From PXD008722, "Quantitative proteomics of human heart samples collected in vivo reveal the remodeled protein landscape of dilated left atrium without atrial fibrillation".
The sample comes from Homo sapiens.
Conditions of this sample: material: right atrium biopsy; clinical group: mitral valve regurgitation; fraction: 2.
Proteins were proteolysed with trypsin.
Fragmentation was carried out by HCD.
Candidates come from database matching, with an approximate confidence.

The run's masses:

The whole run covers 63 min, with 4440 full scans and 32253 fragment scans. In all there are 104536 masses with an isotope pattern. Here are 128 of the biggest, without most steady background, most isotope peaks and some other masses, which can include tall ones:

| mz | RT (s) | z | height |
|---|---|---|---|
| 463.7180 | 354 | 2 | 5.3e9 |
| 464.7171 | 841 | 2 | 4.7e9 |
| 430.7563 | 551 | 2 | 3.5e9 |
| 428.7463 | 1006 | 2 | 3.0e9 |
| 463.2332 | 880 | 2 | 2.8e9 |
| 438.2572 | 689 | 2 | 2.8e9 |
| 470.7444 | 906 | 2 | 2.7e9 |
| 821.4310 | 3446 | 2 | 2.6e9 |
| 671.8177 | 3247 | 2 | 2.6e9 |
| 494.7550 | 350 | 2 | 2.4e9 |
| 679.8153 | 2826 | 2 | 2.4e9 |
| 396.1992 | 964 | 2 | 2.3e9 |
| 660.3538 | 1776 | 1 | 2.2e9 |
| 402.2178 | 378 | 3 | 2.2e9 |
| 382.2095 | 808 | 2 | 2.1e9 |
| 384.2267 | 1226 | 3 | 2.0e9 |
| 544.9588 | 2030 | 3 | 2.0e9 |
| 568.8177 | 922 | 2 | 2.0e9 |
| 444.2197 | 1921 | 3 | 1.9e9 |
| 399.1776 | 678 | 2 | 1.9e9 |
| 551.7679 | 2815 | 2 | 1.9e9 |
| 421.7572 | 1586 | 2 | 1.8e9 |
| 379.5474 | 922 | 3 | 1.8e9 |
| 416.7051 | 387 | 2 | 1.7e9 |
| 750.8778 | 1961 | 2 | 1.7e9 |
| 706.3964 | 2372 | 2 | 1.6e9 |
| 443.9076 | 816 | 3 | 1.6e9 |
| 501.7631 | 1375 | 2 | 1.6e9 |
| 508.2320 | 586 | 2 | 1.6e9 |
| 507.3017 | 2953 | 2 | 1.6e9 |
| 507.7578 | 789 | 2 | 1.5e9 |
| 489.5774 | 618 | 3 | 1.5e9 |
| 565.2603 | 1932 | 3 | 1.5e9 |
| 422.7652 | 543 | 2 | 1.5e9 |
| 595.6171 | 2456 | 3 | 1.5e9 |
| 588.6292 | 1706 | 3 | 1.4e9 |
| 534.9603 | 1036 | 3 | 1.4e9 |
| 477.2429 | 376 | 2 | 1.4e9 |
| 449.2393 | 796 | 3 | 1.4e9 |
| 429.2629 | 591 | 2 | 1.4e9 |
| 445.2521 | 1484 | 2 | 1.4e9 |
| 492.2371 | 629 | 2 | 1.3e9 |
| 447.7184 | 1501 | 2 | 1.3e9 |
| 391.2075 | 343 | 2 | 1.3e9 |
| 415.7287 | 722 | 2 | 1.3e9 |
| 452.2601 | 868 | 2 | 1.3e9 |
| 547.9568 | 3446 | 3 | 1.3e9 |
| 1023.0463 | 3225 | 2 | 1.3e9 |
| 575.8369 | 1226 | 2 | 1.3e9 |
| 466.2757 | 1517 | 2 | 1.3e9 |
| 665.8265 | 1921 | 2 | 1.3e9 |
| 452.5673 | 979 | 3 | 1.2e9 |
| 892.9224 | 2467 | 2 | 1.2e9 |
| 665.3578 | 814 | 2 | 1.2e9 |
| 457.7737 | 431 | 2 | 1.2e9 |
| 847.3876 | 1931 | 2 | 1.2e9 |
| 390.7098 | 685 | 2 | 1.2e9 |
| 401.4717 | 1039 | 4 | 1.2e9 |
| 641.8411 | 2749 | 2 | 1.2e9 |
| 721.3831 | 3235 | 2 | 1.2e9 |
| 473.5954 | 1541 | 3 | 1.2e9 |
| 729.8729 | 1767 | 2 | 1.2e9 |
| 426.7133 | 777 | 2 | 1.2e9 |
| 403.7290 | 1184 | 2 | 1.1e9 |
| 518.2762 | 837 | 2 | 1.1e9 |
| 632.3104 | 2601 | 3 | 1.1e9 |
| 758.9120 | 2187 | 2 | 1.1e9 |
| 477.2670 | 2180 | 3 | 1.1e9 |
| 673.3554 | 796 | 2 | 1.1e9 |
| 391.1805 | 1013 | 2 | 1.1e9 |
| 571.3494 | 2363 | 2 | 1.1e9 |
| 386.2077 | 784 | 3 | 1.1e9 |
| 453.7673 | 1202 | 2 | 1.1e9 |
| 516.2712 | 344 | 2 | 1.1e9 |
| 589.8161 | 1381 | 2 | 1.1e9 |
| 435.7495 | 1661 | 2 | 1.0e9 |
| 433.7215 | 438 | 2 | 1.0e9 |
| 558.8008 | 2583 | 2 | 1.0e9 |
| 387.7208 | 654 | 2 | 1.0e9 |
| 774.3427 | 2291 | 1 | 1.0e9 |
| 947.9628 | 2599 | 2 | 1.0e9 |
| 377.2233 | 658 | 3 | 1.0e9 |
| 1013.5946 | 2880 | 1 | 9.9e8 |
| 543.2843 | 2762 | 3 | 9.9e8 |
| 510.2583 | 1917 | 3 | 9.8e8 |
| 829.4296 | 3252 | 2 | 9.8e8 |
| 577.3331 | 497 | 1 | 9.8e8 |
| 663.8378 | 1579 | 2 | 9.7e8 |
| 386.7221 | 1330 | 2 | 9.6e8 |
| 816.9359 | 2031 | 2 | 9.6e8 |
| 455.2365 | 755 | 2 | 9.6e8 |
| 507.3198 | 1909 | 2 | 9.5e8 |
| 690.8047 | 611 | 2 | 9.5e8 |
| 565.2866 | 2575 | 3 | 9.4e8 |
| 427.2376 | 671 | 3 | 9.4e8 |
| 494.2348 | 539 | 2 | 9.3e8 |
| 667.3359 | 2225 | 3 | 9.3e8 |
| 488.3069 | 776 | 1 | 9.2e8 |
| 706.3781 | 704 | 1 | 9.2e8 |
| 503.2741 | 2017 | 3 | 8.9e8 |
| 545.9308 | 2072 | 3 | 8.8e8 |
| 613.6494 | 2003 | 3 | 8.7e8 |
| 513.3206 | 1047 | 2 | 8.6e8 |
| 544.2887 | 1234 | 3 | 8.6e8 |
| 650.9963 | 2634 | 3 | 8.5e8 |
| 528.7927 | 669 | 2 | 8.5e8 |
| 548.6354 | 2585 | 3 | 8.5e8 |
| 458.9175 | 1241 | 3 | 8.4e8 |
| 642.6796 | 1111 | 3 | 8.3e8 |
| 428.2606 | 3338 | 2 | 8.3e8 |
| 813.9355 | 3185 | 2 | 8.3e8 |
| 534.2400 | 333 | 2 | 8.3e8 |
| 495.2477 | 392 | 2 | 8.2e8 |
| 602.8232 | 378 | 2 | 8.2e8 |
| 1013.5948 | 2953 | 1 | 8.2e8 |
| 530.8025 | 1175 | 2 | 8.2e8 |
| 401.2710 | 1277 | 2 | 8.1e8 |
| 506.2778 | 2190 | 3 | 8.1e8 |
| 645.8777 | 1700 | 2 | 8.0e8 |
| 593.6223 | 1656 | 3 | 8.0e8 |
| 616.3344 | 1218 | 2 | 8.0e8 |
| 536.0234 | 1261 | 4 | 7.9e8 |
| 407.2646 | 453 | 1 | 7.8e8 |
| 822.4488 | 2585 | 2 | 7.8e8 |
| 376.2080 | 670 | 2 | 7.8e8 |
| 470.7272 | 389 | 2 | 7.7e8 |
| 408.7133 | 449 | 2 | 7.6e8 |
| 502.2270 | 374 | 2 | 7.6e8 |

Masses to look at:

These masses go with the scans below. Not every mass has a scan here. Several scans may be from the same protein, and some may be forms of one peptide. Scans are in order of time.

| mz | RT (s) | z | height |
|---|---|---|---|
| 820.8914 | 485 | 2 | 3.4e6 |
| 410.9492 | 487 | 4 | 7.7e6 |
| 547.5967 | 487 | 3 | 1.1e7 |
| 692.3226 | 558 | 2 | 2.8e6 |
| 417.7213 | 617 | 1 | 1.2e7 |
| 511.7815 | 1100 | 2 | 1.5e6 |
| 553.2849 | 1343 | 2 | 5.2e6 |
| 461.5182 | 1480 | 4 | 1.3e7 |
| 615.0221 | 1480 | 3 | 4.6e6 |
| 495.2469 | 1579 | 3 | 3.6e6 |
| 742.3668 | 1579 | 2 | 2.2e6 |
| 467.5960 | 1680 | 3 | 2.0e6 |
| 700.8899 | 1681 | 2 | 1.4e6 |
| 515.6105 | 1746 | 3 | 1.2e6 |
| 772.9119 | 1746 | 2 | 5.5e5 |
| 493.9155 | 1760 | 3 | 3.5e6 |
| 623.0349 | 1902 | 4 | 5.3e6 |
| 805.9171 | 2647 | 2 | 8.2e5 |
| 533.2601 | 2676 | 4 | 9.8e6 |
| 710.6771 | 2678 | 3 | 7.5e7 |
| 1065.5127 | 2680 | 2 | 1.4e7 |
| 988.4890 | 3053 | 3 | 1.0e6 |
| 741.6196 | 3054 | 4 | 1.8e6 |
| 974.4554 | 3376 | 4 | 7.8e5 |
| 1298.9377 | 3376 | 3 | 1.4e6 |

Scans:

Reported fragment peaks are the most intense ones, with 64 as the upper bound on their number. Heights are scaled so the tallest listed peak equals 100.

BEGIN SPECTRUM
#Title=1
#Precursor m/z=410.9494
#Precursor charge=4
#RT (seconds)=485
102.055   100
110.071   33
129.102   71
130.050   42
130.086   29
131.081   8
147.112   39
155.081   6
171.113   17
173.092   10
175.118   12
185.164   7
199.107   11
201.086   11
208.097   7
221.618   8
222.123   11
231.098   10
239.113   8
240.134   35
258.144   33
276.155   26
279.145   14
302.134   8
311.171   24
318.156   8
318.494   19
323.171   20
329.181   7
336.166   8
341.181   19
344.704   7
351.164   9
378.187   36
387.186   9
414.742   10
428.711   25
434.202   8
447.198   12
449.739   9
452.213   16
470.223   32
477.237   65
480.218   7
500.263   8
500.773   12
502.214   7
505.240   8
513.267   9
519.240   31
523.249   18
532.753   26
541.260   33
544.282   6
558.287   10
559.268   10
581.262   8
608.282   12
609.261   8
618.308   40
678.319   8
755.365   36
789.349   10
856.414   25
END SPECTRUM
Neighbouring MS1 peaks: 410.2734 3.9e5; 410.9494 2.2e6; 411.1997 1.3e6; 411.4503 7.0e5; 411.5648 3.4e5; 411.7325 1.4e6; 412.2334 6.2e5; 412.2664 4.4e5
Best candidate: EKTEAEPTHVNEEK
Match confidence: confident
Source protein: A-kinase anchor protein 12 (AKAP12, Q02952)
Fragment assignments:
- 102.055: a1
- 110.071: imm H
- 129.102: y1-18
- 130.086: y1-17
- 147.112: y1
- 171.113: int(PT-28)
- 173.092: int(EA-28)
- 199.107: int(PT)
- 201.086: int(EA)
- 231.098: int(TE)
- 239.113: int(TH)
- 240.134: b2-18
- 258.144: b2
- 276.155: y2
- 302.134: int(TEA)
- 318.156: int(PTH-18)
- 318.494: y8^3+
- 336.166: int(PTH)
- 341.181: b3-18
- 378.187: y6^2+
- 387.186: y3-18
- 428.711: y7^2+
- 470.223: b4-18
- 477.237: y8^2+
- 480.218: int(HVNE)
- 502.214: y4-17
- 519.240: y4
- 532.753: y9-18^2+
- 541.260: b5-18
- 559.268: b5
- 618.308: y5
- 678.319: int(PTHVNE)
- 755.365: y6
- 856.414: y7

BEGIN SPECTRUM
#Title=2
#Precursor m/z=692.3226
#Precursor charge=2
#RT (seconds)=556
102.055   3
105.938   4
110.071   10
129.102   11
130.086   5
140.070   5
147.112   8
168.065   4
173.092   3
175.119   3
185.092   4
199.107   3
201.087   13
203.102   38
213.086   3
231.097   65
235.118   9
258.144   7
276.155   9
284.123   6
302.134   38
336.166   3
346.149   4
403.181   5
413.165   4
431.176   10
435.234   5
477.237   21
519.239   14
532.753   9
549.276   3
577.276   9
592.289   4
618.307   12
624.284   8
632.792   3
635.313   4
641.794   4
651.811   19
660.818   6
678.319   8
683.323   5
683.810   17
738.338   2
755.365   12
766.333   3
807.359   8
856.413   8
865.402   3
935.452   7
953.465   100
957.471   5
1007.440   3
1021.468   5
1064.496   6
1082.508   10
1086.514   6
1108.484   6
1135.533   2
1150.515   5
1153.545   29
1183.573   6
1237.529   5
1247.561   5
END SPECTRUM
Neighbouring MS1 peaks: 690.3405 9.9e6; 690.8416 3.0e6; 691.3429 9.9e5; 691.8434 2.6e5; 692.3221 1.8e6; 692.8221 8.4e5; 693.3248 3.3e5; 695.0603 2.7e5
Compared with scan 1, this peptide measures about 257.14 Da lighter. The peaks in common include scan 1's y1, y2, y4, y5, y6, y7 and y8^2+. Moved by the same mass: scan 1's b5 to 302.134 (b3 here).
Best candidate: TEAEPTHVNEEK
Match confidence: confident
Source protein: A-kinase anchor protein 12 (AKAP12, Q02952)
Fragment assignments:
- 102.055: imm E
- 110.071: imm H
- 129.102: y1-18
- 130.086: y1-17
- 147.112: y1
- 173.092: int(EA-28)
- 199.107: int(PT)
- 201.087: int(EA)
- 203.102: a2
- 213.086: b2-18
- 231.097: b2
- 258.144: y2-18
- 276.155: y2
- 284.123: b3-18
- 302.134: b3
- 336.166: int(PTH)
- 403.181: a4
- 413.165: b4-18
- 431.176: b4
- 435.234: int(PTHV)
- 477.237: y8^2+
- 519.239: y4
- 532.753: y9-18^2+
- 549.276: int(PTHVN)
- 577.276: y10^2+
- 618.307: y5
- 632.792: y11-18^2+
- 641.794: y11^2+
- 678.319: int(PTHVNE)
- 683.810: p-17^2+
- 738.338: y6-17
- 755.365: y6
- 766.333: b7
- 856.413: y7
- 865.402: b8
- 935.452: y8-18
- 953.465: y8
- 1064.496: y9-18
- 1082.508: y9
- 1108.484: b10
- 1135.533: y10-18
- 1153.545: y10
- 1237.529: b11

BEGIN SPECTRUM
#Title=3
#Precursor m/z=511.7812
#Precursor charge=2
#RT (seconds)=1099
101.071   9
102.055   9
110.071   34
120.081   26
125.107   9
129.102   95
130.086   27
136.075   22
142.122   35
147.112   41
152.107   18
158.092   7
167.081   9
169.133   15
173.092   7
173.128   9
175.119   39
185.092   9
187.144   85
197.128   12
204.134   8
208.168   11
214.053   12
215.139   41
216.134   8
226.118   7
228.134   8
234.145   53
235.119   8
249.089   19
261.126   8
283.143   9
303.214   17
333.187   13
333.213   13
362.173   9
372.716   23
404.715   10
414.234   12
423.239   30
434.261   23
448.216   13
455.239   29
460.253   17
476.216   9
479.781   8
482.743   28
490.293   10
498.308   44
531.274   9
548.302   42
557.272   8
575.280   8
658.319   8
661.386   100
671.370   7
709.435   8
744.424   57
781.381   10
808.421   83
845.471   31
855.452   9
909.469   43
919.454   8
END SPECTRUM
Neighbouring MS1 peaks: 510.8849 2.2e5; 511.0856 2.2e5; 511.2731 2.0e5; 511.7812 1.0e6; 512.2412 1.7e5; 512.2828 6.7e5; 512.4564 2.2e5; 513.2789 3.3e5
Best candidate: LTM(+15.99)LNTVSK
Match confidence: confident
Source protein: Endophilin-A2 (SH3GL1, Q99961)
Fragment assignments:
- 129.102: y1-18
- 130.086: y1-17
- 147.112: y1
- 187.144: a2
- 197.128: b2-18
- 215.139: b2
- 216.134: y2-18
- 228.134: int(LN)
- 234.145: y2
- 249.089: int(TM(+15.99))
- 261.126: int(M(+15.99)L)
- 333.213: y3
- 362.173: b3
- 372.716: y7-64^2+
- 404.715: y7^2+
- 423.239: y8-64^2+
- 434.261: y4
- 455.239: y8^2+
- 476.216: int(TM(+15.99)LN)
- 479.781: p-64^2+
- 531.274: y5-17
- 548.302: y5
- 661.386: y6
- 744.424: y7-64
- 808.421: y7
- 845.471: y8-64
- 909.469: y8

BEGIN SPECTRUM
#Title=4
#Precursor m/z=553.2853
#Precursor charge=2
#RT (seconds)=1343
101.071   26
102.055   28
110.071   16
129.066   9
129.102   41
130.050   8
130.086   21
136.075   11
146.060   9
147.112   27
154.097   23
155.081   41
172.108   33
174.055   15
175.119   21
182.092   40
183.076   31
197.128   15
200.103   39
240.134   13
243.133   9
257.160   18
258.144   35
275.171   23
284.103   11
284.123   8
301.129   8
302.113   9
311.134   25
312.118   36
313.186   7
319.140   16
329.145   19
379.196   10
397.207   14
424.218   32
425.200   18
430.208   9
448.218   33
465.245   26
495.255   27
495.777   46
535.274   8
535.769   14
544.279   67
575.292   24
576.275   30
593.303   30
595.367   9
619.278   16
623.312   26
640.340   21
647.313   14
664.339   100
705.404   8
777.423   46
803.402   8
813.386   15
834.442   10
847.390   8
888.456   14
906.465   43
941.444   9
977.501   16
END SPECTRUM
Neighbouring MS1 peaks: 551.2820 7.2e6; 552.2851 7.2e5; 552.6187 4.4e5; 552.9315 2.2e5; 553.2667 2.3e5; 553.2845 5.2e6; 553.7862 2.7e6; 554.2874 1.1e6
Best candidate: QAELAQW(+3.99)QK
Match confidence: fairly confident
Source protein: Cytochrome c oxidase assembly factor 3 homolog, mitochondrial (COA3, Q9Y2R0)
Fragment assignments:
- 101.071: a1
- 102.055: imm E
- 129.102: y1-18
- 130.086: y1-17
- 147.112: y1
- 172.108: a2
- 182.092: b2-18
- 183.076: b2-17
- 200.103: b2
- 243.133: int(EL)
- 257.160: y2-18
- 258.144: y2-17
- 275.171: y2
- 311.134: b3-18
- 312.118: b3-17
- 313.186: int(LAQ)
- 319.140: int(QW(+3.99))
- 329.145: b3
- 424.218: b4-18
- 425.200: b4-17
- 448.218: y3-17
- 465.245: y3
- 495.255: b5-18
- 544.279: p-18^2+
- 575.292: y4-18
- 576.275: y4-17
- 593.303: y4
- 623.312: b6-18
- 647.313: y5-17
- 664.339: y5
- 777.423: y6
- 813.386: b7-18
- 888.456: y7-18
- 906.465: y7
- 941.444: b8-18
- 977.501: y8

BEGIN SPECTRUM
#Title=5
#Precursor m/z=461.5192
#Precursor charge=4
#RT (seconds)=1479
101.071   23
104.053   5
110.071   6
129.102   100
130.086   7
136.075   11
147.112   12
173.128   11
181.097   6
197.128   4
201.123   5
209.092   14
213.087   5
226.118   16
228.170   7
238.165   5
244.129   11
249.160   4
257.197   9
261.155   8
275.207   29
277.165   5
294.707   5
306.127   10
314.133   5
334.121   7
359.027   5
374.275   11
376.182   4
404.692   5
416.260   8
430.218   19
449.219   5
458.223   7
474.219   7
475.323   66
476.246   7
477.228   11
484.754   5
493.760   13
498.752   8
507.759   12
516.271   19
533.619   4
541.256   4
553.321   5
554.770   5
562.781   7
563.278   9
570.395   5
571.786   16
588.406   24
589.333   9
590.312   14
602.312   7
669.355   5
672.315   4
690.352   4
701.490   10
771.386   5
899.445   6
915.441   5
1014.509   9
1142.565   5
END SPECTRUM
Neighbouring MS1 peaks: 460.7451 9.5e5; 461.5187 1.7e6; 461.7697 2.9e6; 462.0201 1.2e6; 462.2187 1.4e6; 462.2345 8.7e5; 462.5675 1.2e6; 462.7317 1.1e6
Best candidate: DKTEKPDTVQLLTVKK
Match confidence: confident
Source protein: A-kinase anchor protein 12 (AKAP12, Q02952)
Fragment assignments:
- 101.071: imm Q
- 129.102: y1-18
- 130.086: y1-17
- 147.112: y1
- 173.128: int(TV-28)
- 201.123: int(TV)
- 213.087: int(PD)
- 226.118: b2-18
- 228.170: int(VK)
- 238.165: y4^2+
- 244.129: b2
- 257.197: y2-18
- 275.207: y2
- 294.707: y5^2+
- 314.133: int(PDT)
- 374.275: y3
- 449.219: b8-18^2+
- 458.223: b8^2+
- 474.219: b4
- 475.323: y4
- 498.752: b9-18^2+
- 507.759: b9^2+
- 541.256: int(PDTVQ)
- 562.781: b10-18^2+
- 563.278: b10-17^2+
- 570.395: y5-18
- 571.786: b10^2+
- 588.406: y5
- 602.312: b5
- 701.490: y6
- 915.441: b8
- 1014.509: b9
- 1142.565: b10

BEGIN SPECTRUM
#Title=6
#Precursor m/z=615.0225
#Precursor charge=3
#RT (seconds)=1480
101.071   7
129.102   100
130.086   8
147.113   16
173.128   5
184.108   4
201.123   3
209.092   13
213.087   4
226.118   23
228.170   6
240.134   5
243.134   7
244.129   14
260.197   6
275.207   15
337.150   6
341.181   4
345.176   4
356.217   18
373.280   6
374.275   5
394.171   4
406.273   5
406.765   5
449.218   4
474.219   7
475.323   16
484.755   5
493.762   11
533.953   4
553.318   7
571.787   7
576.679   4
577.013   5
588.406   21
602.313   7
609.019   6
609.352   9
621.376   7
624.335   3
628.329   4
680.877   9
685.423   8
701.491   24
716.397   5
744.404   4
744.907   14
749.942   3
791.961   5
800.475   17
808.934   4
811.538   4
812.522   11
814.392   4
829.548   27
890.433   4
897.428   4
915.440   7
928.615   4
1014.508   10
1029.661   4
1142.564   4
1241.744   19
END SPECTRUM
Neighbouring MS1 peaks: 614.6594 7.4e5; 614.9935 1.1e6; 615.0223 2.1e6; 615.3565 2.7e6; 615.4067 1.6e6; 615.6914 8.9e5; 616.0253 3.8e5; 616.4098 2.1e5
Same neutral mass as scan 5, at another charge and at about the same time. Shared peaks include that scan's b10, b10^2+, y1, y2, y3, y4, y5 and y6.
Best candidate: DKTEKPDTVQLLTVKK
Match confidence: confident
Source protein: A-kinase anchor protein 12 (AKAP12, Q02952)
Fragment assignments:
- 101.071: imm Q
- 129.102: y1-18
- 130.086: y1-17
- 147.113: y1
- 173.128: int(TV-28)
- 201.123: int(TV)
- 213.087: int(PD)
- 226.118: b2-18
- 228.170: int(VK)
- 244.129: b2
- 275.207: y2
- 341.181: b6-18^2+
- 345.176: b3
- 374.275: y3
- 406.273: y7-18^2+
- 406.765: y7-17^2+
- 449.218: b8-18^2+
- 474.219: b4
- 475.323: y4
- 571.787: b10^2+
- 576.679: y15^3+
- 577.013: y15^3+ M+1
- 588.406: y5
- 602.313: b5
- 609.019: p-18^3+
- 609.352: p-17^3+
- 621.376: y11^2+
- 628.329: b11^2+
- 685.423: y12^2+
- 701.491: y6
- 749.942: y13^2+
- 791.961: y14-17^2+
- 800.475: y14^2+
- 811.538: y7-18
- 812.522: y7-17
- 814.392: b7
- 829.548: y7
- 897.428: b8-18
- 915.440: b8
- 928.615: y8
- 1014.508: b9
- 1029.661: y9
- 1142.564: b10
- 1241.744: y11

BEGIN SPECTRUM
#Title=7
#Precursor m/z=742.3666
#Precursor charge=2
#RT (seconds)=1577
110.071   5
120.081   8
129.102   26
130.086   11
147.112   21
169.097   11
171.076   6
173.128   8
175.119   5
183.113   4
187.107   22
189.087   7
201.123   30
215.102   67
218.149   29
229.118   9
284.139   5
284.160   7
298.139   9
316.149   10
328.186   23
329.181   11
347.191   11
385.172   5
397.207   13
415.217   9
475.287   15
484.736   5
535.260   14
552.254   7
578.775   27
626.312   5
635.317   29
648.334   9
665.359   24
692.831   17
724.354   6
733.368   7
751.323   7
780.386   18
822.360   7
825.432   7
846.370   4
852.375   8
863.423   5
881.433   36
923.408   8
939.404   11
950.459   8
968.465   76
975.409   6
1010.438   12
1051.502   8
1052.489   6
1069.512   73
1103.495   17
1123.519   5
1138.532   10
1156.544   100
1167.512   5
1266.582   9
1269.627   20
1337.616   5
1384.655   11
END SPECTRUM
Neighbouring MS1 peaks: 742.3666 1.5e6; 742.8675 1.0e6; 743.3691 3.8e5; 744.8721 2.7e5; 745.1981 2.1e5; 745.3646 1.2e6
Best candidate: VDLSTSTDW(+3.99)KEAK
Match confidence: fairly confident
Source protein: ADP-ribose glycohydrolase MACROD1 (MACROD1, Q9BQ69)
Fragment assignments:
- 129.102: y1-18
- 130.086: y1-17
- 147.112: y1
- 171.076: int(ST-18)
- 187.107: a2
- 189.087: int(ST)
- 201.123: y2-17
- 215.102: b2
- 218.149: y2
- 229.118: int(DL)
- 298.139: int(DLS-18)
- 316.149: int(DLS)
- 328.186: b3
- 329.181: y3-18
- 347.191: y3
- 397.207: b4-18
- 415.217: b4
- 475.287: y4
- 484.736: y8^2+
- 535.260: y9^2+
- 578.775: y10^2+
- 626.312: y11-18^2+
- 635.317: y11^2+
- 648.334: y5-17
- 665.359: y5
- 692.831: y12^2+
- 780.386: y6
- 863.423: y7-18
- 881.433: y7
- 950.459: y8-18
- 968.465: y8
- 1051.502: y9-18
- 1052.489: y9-17
- 1069.512: y9
- 1138.532: y10-18
- 1156.544: y10
- 1266.582: b11
- 1269.627: y11
- 1337.616: b12
- 1384.655: y12

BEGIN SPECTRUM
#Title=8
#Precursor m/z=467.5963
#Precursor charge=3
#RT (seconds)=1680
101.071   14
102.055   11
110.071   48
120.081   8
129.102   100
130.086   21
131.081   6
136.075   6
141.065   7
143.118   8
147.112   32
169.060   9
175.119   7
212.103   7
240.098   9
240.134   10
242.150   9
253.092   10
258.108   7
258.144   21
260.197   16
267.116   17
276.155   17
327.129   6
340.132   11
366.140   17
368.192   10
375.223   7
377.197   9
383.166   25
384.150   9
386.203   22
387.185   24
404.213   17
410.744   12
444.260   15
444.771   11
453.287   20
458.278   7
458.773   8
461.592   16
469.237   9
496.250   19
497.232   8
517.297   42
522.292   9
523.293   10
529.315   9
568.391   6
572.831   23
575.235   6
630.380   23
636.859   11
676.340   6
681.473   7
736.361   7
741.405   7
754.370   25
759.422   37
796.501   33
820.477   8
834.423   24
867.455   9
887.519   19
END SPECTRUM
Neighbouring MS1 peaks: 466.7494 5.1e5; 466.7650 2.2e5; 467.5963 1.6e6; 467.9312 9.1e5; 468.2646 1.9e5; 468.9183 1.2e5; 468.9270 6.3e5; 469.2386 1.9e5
Best candidate: QGASGIKEIIQEK
Match confidence: confident
Source protein: Vitamin K-dependent protein S (PROS1, P07225)
Fragment assignments:
- 101.071: a1
- 102.055: imm E
- 129.102: y1-18
- 130.086: y1-17
- 147.112: y1
- 169.060: b2-17
- 240.098: b3-17
- 242.150: int(IQ)
- 258.108: int(QE)
- 258.144: y2-18
- 276.155: y2
- 327.129: b4-17
- 377.197: b8-18^2+
- 383.166: b5-18
- 384.150: b5-17
- 386.203: b8^2+
- 387.185: y3-17
- 404.213: y3
- 444.260: y7^2+
- 461.592: p-18^3+
- 496.250: b6-18
- 497.232: b6-17
- 517.297: y4
- 529.315: y9^2+
- 572.831: y10^2+
- 630.380: y5
- 636.859: y12^2+
- 754.370: b8-17
- 759.422: y6
- 867.455: b9-17
- 887.519: y7

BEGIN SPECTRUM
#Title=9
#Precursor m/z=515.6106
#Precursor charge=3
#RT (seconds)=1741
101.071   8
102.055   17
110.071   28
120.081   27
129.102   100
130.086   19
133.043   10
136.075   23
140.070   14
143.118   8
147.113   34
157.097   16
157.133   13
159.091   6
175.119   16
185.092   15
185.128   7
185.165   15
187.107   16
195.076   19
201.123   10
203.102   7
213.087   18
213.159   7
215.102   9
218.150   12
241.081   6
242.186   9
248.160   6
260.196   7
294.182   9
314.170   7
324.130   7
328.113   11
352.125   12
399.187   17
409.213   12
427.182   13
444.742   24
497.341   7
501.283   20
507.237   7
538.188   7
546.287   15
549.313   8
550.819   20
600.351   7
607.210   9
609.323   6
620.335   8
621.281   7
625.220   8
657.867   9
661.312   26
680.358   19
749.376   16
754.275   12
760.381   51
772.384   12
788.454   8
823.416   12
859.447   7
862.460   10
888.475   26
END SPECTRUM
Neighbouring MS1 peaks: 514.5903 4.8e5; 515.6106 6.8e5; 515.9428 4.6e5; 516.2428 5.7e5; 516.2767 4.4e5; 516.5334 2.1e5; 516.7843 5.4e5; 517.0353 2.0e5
Best candidate: ETDVVLKVDAQEAK
Match confidence: confident
Source protein: A-kinase anchor protein 12 (AKAP12, Q02952)
Fragment assignments:
- 101.071: imm Q
- 102.055: a1
- 129.102: y1-18
- 130.086: y1-17
- 147.113: y1
- 201.123: y2-17
- 203.102: a2
- 213.087: b2-18
- 218.150: y2
- 314.170: int(DVV)
- 328.113: b3-18
- 427.182: b4-18
- 444.742: y8^2+
- 501.283: y9^2+
- 546.287: y5
- 550.819: y10^2+
- 600.351: y11^2+
- 657.867: y12^2+
- 661.312: y6
- 760.381: y7
- 888.475: y8

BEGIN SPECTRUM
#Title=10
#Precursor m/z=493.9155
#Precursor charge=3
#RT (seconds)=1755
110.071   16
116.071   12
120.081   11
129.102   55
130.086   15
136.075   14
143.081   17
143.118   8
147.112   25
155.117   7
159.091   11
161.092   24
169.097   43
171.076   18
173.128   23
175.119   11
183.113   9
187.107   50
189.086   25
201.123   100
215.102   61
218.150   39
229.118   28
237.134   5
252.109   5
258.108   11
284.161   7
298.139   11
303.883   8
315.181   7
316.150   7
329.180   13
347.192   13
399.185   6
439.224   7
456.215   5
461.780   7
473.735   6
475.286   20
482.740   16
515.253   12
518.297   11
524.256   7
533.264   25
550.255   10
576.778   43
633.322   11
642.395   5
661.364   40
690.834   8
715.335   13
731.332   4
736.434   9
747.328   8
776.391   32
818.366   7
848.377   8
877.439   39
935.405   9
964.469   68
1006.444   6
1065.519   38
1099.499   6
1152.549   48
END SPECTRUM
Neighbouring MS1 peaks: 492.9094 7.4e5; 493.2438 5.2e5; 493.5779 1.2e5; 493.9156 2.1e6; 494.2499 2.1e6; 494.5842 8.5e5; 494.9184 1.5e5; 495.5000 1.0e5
Against scan 7, this peptide measures about 3.99 Da lighter. Shared peaks include scan 7's b2, y1, y2, y3 and y4. Shifted by that mass, divided by the ion's charge: scan 7's y5 to 661.364, y6 to 776.391, y7 to 877.439, y8 to 964.469, y8^2+ to 482.740.
Best candidate: VDLSTSTDWKEAK
Match confidence: confident
Source protein: ADP-ribose glycohydrolase MACROD1 (MACROD1, Q9BQ69)
Fragment assignments:
- 129.102: y1-18
- 130.086: y1-17
- 147.112: y1
- 159.091: imm W
- 161.092: int(ST-28)
- 171.076: int(ST-18)
- 187.107: a2
- 189.086: int(ST)
- 201.123: y2-17
- 215.102: b2
- 218.150: y2
- 229.118: int(DL)
- 298.139: int(DLS-18)
- 315.181: int(WK)
- 316.150: int(DLS)
- 329.180: y3-18
- 347.192: y3
- 439.224: y7^2+
- 473.735: y8-18^2+
- 475.286: y4
- 482.740: y8^2+
- 524.256: y9-18^2+
- 533.264: y9^2+
- 576.778: y10^2+
- 633.322: y11^2+
- 661.364: y5
- 690.834: y12^2+
- 776.391: y6
- 877.439: y7
- 964.469: y8
- 1065.519: y9
- 1152.549: y10

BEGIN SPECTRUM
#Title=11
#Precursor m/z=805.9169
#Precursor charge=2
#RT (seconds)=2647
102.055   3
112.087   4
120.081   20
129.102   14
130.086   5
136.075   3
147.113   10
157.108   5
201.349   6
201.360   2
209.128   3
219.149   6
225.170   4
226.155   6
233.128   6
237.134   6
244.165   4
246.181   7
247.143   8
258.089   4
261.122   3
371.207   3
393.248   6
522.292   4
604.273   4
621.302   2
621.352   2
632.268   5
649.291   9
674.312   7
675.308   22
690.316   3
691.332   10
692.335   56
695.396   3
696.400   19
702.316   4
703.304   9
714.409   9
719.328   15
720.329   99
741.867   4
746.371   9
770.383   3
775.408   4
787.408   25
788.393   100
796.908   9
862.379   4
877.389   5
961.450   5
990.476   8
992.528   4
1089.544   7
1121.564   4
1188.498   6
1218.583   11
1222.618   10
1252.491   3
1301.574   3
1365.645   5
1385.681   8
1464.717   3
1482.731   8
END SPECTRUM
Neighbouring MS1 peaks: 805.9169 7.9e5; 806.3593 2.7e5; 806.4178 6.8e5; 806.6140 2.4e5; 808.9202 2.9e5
Best candidate: KPYTEEELVEFVK
Match confidence: confident
Source protein: Calsequestrin-2 (CASQ2, O14958)
Fragment assignments:
- 102.055: imm E
- 120.081: imm F
- 129.102: y1-18
- 130.086: y1-17
- 136.075: imm Y
- 147.113: y1
- 209.128: b2-17
- 226.155: b2
- 246.181: y2
- 371.207: b3-18
- 393.248: y3
- 522.292: y4
- 621.352: y5
- 741.867: y12^2+
- 796.908: p-18^2+
- 877.389: b7
- 990.476: b8
- 992.528: y8
- 1089.544: b9
- 1121.564: y9
- 1218.583: b10
- 1222.618: y10
- 1365.645: b11
- 1385.681: y11
- 1464.717: b12
- 1482.731: y12

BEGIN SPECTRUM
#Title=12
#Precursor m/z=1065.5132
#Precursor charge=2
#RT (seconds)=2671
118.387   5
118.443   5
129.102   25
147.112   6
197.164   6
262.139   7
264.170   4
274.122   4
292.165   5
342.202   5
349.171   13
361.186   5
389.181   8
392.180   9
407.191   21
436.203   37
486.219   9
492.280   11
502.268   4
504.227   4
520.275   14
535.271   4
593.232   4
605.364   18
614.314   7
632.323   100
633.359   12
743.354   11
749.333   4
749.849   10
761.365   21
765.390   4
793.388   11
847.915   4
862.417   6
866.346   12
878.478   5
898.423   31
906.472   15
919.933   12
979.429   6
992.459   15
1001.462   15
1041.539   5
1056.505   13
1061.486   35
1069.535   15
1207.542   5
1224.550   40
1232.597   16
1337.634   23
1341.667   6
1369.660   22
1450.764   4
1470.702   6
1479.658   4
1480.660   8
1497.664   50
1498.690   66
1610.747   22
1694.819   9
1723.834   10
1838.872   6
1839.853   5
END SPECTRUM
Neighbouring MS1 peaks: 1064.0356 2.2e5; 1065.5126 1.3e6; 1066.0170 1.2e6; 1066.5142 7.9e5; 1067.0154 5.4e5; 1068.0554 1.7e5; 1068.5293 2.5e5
Best candidate: KYDLLC(+57.02)LYYHEPVSSDK
Match confidence: confident
Source protein: Calsequestrin-2 (CASQ2, O14958)
Fragment assignments:
- 129.102: y1-18
- 147.112: y1
- 262.139: y2
- 264.170: a2
- 274.122: int(LC(+57.02))
- 292.165: b2
- 342.202: int(DLL)
- 349.171: y3
- 389.181: b3-18
- 392.180: int(YDL)
- 407.191: b3
- 436.203: y4
- 486.219: int(PVSSD)
- 492.280: a4
- 502.268: b4-18
- 520.275: b4
- 535.271: y5
- 593.232: int(YYHE)
- 605.364: a5
- 614.314: y6-18
- 632.323: y6
- 633.359: b5
- 743.354: y7-18
- 749.333: y12^2+
- 749.849: b11^2+
- 761.365: y7
- 765.390: a6
- 793.388: b6
- 847.915: b13^2+
- 862.417: y14^2+
- 878.478: a7
- 898.423: y8
- 906.472: b7
- 919.933: y15^2+
- 992.459: b16^2+
- 1001.462: y16^2+
- 1041.539: a8
- 1056.505: p-18^2+
- 1061.486: y9
- 1069.535: b8
- 1224.550: y10
- 1232.597: b9
- 1337.634: y11
- 1341.667: a10
- 1369.660: b10
- 1470.702: a11
- 1479.658: y12-18
- 1497.664: y12
- 1498.690: b11
- 1610.747: y13
- 1694.819: b13
- 1723.834: y14
- 1838.872: y15

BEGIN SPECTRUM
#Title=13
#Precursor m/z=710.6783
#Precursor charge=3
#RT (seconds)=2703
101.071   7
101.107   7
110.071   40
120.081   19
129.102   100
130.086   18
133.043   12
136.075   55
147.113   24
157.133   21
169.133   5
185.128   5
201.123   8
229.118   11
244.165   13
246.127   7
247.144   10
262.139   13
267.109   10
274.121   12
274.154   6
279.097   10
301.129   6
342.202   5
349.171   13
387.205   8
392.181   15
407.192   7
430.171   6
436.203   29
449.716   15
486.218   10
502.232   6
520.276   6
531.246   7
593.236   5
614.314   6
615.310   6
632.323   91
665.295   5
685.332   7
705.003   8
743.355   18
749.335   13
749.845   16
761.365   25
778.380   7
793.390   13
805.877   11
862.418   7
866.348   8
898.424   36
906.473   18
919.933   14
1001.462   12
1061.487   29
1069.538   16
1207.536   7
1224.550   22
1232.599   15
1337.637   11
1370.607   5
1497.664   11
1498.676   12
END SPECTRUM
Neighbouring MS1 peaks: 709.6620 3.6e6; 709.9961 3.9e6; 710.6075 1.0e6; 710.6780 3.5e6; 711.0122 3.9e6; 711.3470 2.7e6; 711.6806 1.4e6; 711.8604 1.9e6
The same neutral mass as scan 12, in a different charge state. The peaks in common include that scan's y9, y10, y11, y12, y12^2+, y14^2+, y15^2+ and y16^2+.
Best candidate: KYDLLC(+57.02)LYYHEPVSSDK
Match confidence: confident
Source protein: Calsequestrin-2 (CASQ2, O14958)
Fragment assignments:
- 101.107: a1
- 110.071: imm H
- 129.102: y1-18
- 130.086: y1-17
- 133.043: imm C(cam)
- 136.075: imm Y
- 147.113: y1
- 201.123: int(DL-28)
- 229.118: int(DL)
- 246.127: int(LC(+57.02)-28)
- 262.139: y2
- 267.109: int(HE)
- 274.121: int(LC(+57.02))
- 274.154: b2-18
- 279.097: int(YD)
- 301.129: int(YH)
- 342.202: int(DLL)
- 349.171: y3
- 387.205: int(LLC(+57.02))
- 392.181: int(YDL)
- 407.192: b3
- 430.171: int(YHE)
- 436.203: y4
- 449.716: y8^2+
- 486.218: int(PVSSD)
- 502.232: int(DLLC(+57.02))
- 520.276: b4
- 531.246: y9^2+
- 593.236: int(YYHE)
- 614.314: y6-18
- 632.323: y6
- 685.332: b10^2+
- 705.003: p-17^3+
- 743.355: y7-18
- 749.335: y12^2+
- 761.365: y7
- 793.390: b6
- 805.877: y13^2+
- 862.418: y14^2+
- 898.424: y8
- 906.473: b7
- 919.933: y15^2+
- 1001.462: y16^2+
- 1061.487: y9
- 1069.538: b8
- 1224.550: y10
- 1232.599: b9
- 1337.637: y11
- 1497.664: y12
- 1498.676: y12 M+1

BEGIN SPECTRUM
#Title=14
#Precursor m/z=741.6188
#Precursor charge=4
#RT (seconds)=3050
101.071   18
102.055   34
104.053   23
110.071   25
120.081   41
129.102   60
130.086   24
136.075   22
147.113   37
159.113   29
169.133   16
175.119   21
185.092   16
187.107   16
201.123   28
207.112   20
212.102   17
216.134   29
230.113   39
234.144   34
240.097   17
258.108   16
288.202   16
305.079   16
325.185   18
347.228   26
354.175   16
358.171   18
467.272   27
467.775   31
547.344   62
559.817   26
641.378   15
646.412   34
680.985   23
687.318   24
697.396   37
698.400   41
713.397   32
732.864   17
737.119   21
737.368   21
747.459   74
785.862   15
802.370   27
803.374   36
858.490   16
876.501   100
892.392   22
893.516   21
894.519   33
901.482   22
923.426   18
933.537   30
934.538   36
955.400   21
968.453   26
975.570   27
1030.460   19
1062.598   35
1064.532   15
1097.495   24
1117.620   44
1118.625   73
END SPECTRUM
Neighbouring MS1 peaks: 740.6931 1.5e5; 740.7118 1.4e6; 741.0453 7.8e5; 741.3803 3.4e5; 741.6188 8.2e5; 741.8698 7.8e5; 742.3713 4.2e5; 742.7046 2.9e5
Best candidate: EQSKMEDTLEHTDKEVSVETVSILSK isolated at M+1
Match confidence: fairly confident
Source protein: A-kinase anchor protein 12 (AKAP12, Q02952)
Fragment assignments:
- 101.071: imm Q
- 102.055: a1
- 104.053: imm M
- 110.071: imm H
- 129.102: y1-18
- 130.086: y1-17
- 147.113: y1
- 216.134: y2-18
- 230.113: a2
- 234.144: y2
- 240.097: b2-18
- 258.108: b2
- 347.228: y3
- 547.344: y5
- 646.412: y6
- 747.459: y7
- 858.490: y8-18
- 876.501: y8
- 892.392: b15-18^2+
- 975.570: y9
- 1062.598: y10

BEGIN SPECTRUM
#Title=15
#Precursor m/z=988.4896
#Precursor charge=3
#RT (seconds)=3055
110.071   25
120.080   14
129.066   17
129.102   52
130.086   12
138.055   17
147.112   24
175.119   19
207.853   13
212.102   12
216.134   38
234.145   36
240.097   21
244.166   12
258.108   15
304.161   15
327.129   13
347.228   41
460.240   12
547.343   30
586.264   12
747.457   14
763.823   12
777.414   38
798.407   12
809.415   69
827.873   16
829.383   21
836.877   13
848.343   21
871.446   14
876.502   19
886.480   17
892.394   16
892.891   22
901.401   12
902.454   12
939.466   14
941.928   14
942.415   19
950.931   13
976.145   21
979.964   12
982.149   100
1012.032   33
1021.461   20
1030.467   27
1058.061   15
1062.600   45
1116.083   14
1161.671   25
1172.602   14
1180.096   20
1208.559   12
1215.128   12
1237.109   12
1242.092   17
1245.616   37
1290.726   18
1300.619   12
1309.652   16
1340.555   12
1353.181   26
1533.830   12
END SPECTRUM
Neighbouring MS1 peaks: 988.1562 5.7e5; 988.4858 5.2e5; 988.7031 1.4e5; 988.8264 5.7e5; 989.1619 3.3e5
Best candidate: EQSKMEDTLEHTDKEVSVETVSILSK isolated at M+1
Match confidence: confident
Source protein: A-kinase anchor protein 12 (AKAP12, Q02952)
Fragment assignments:
- 110.071: imm H
- 129.102: y1-18
- 130.086: y1-17
- 147.112: y1
- 216.134: y2-18
- 234.145: y2
- 240.097: b2-18
- 258.108: b2
- 327.129: b3-18
- 347.228: y3
- 547.343: y5
- 586.264: b5-18
- 747.457: y7
- 763.823: b13-18^2+
- 827.873: b14-18^2+
- 836.877: b14^2+
- 848.343: b7
- 876.502: y8
- 886.480: y16^2+
- 892.394: b15-18^2+
- 892.891: b15-17^2+
- 901.401: b15^2+
- 902.454: y24^3+
- 941.928: b16-18^2+
- 942.415: b16-17^2+
- 950.931: b16^2+
- 982.149: p-18^3+
- 1058.061: y19^2+
- 1062.600: y10
- 1161.671: y11
- 1180.096: y21^2+
- 1208.559: b21^2+
- 1237.109: y22-17^2+
- 1245.616: y22^2+
- 1309.652: y23^2+
- 1353.181: y24^2+
- 1533.830: y14

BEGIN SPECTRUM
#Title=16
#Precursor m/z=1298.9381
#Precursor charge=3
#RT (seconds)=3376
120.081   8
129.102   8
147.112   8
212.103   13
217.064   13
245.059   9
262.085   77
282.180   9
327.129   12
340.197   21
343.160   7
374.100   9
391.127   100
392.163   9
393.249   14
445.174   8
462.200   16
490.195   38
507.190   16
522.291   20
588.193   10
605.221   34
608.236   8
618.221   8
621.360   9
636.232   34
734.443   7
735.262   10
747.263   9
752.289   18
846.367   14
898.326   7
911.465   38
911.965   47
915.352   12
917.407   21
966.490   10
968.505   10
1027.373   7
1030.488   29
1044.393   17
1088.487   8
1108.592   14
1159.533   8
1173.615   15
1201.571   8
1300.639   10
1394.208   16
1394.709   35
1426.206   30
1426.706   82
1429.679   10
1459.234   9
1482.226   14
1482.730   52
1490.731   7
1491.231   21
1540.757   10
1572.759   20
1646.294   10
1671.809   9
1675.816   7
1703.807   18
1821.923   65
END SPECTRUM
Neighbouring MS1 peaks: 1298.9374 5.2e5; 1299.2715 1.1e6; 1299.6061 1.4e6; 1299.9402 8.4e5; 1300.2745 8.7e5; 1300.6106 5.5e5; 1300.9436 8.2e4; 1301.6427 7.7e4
Relative to scan 11, the neutral mass is about 2283.97 Da heavier. Recurring here: scan 11's y1, y3, y4, y5 and y12.
Best candidate: M(+15.99)NEVDFYEPFM(+15.99)DEPIAIPNKPYTEEELVEFVK
Match confidence: fairly confident
Source protein: Calsequestrin-2 (CASQ2, O14958)
Fragment assignments:
- 120.081: imm F
- 129.102: y1-18
- 147.112: y1
- 212.103: int(PN)
- 245.059: b2-17
- 262.085: b2
- 282.180: int(PIA)
- 327.129: b3-64
- 340.197: int(PNK)
- 343.160: int(NEV)
- 374.100: b3-17
- 391.127: b3
- 392.163: int(PFM(+15.99))
- 393.249: y3
- 462.200: a4
- 490.195: b4
- 507.190: int(PFM(+15.99)D)
- 522.291: y4
- 588.193: b5-17
- 605.221: b5
- 621.360: y5
- 636.232: int(PFM(+15.99)DE)
- 734.443: y6
- 735.262: b6-17
- 752.289: b6
- 898.326: b7-17
- 911.465: y15^2+
- 911.965: y15^2+ M+1
- 915.352: b7
- 1027.373: b8-17
- 1044.393: b8
- 1108.592: y19^2+
- 1394.208: y24-64^2+
- 1394.709: y24-64^2+ M+1
- 1426.206: y24^2+
- 1426.706: y24^2+ M+1
- 1482.226: y25-17^2+
- 1482.730: y12
- 1490.731: y25^2+
- 1491.231: y25^2+ M+1
- 1821.923: y15

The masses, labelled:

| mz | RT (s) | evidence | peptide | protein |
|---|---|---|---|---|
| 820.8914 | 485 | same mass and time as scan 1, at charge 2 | EKTEAEPTHVNEEK | AKAP12 |
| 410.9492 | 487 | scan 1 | EKTEAEPTHVNEEK | AKAP12 |
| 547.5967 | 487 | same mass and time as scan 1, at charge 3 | EKTEAEPTHVNEEK | AKAP12 |
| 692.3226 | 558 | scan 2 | TEAEPTHVNEEK | AKAP12 |
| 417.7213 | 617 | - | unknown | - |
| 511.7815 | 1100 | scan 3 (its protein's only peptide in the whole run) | LTM(+15.99)LNTVSK | SH3GL1 (rests on one peptide) |
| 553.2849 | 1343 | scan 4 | QAELAQW(+3.99)QK | COA3 |
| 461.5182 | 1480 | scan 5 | DKTEKPDTVQLLTVKK | AKAP12 |
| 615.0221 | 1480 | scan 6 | DKTEKPDTVQLLTVKK | AKAP12 |
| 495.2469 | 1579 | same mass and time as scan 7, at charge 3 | VDLSTSTDW(+3.99)KEAK | MACROD1 |
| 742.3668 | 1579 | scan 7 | VDLSTSTDW(+3.99)KEAK | MACROD1 |
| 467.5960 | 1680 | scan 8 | QGASGIKEIIQEK | PROS1 |
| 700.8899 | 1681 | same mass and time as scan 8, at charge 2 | QGASGIKEIIQEK | PROS1 |
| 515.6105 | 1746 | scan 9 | ETDVVLKVDAQEAK | AKAP12 |
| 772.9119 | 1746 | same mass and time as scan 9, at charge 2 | ETDVVLKVDAQEAK | AKAP12 |
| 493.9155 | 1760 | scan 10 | VDLSTSTDWKEAK | MACROD1 |
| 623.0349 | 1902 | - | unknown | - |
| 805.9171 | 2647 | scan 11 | KPYTEEELVEFVK | CASQ2 |
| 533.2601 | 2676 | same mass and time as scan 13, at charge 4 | KYDLLC(+57.02)LYYHEPVSSDK | CASQ2 |
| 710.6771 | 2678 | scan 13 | KYDLLC(+57.02)LYYHEPVSSDK | CASQ2 |
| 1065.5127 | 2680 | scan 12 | KYDLLC(+57.02)LYYHEPVSSDK | CASQ2 |
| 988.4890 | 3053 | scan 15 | EQSKMEDTLEHTDKEVSVETVSILSK isolated at M+1 | AKAP12 |
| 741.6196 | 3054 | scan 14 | EQSKMEDTLEHTDKEVSVETVSILSK isolated at M+1 | AKAP12 |
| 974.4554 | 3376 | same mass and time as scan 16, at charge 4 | M(+15.99)NEVDFYEPFM(+15.99)DEPIAIPNKPYTEEELVEFVK | CASQ2 |
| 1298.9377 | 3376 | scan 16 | M(+15.99)NEVDFYEPFM(+15.99)DEPIAIPNKPYTEEELVEFVK | CASQ2 |

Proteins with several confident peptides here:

- Scans 1, 2, 5, 6, 9, 14 and 15: 5 peptides of A-kinase anchor protein 12 (AKAP12, Q02952). These scans cover residues 188-203, 1089-1102, 1235-1260 and 1344-1357 of its 1782 residues.
- Scans 11, 12, 13 and 16: 3 peptides of Calsequestrin-2 (CASQ2, O14958). These scans cover residues 48-64 and 211-242 of its 399 residues.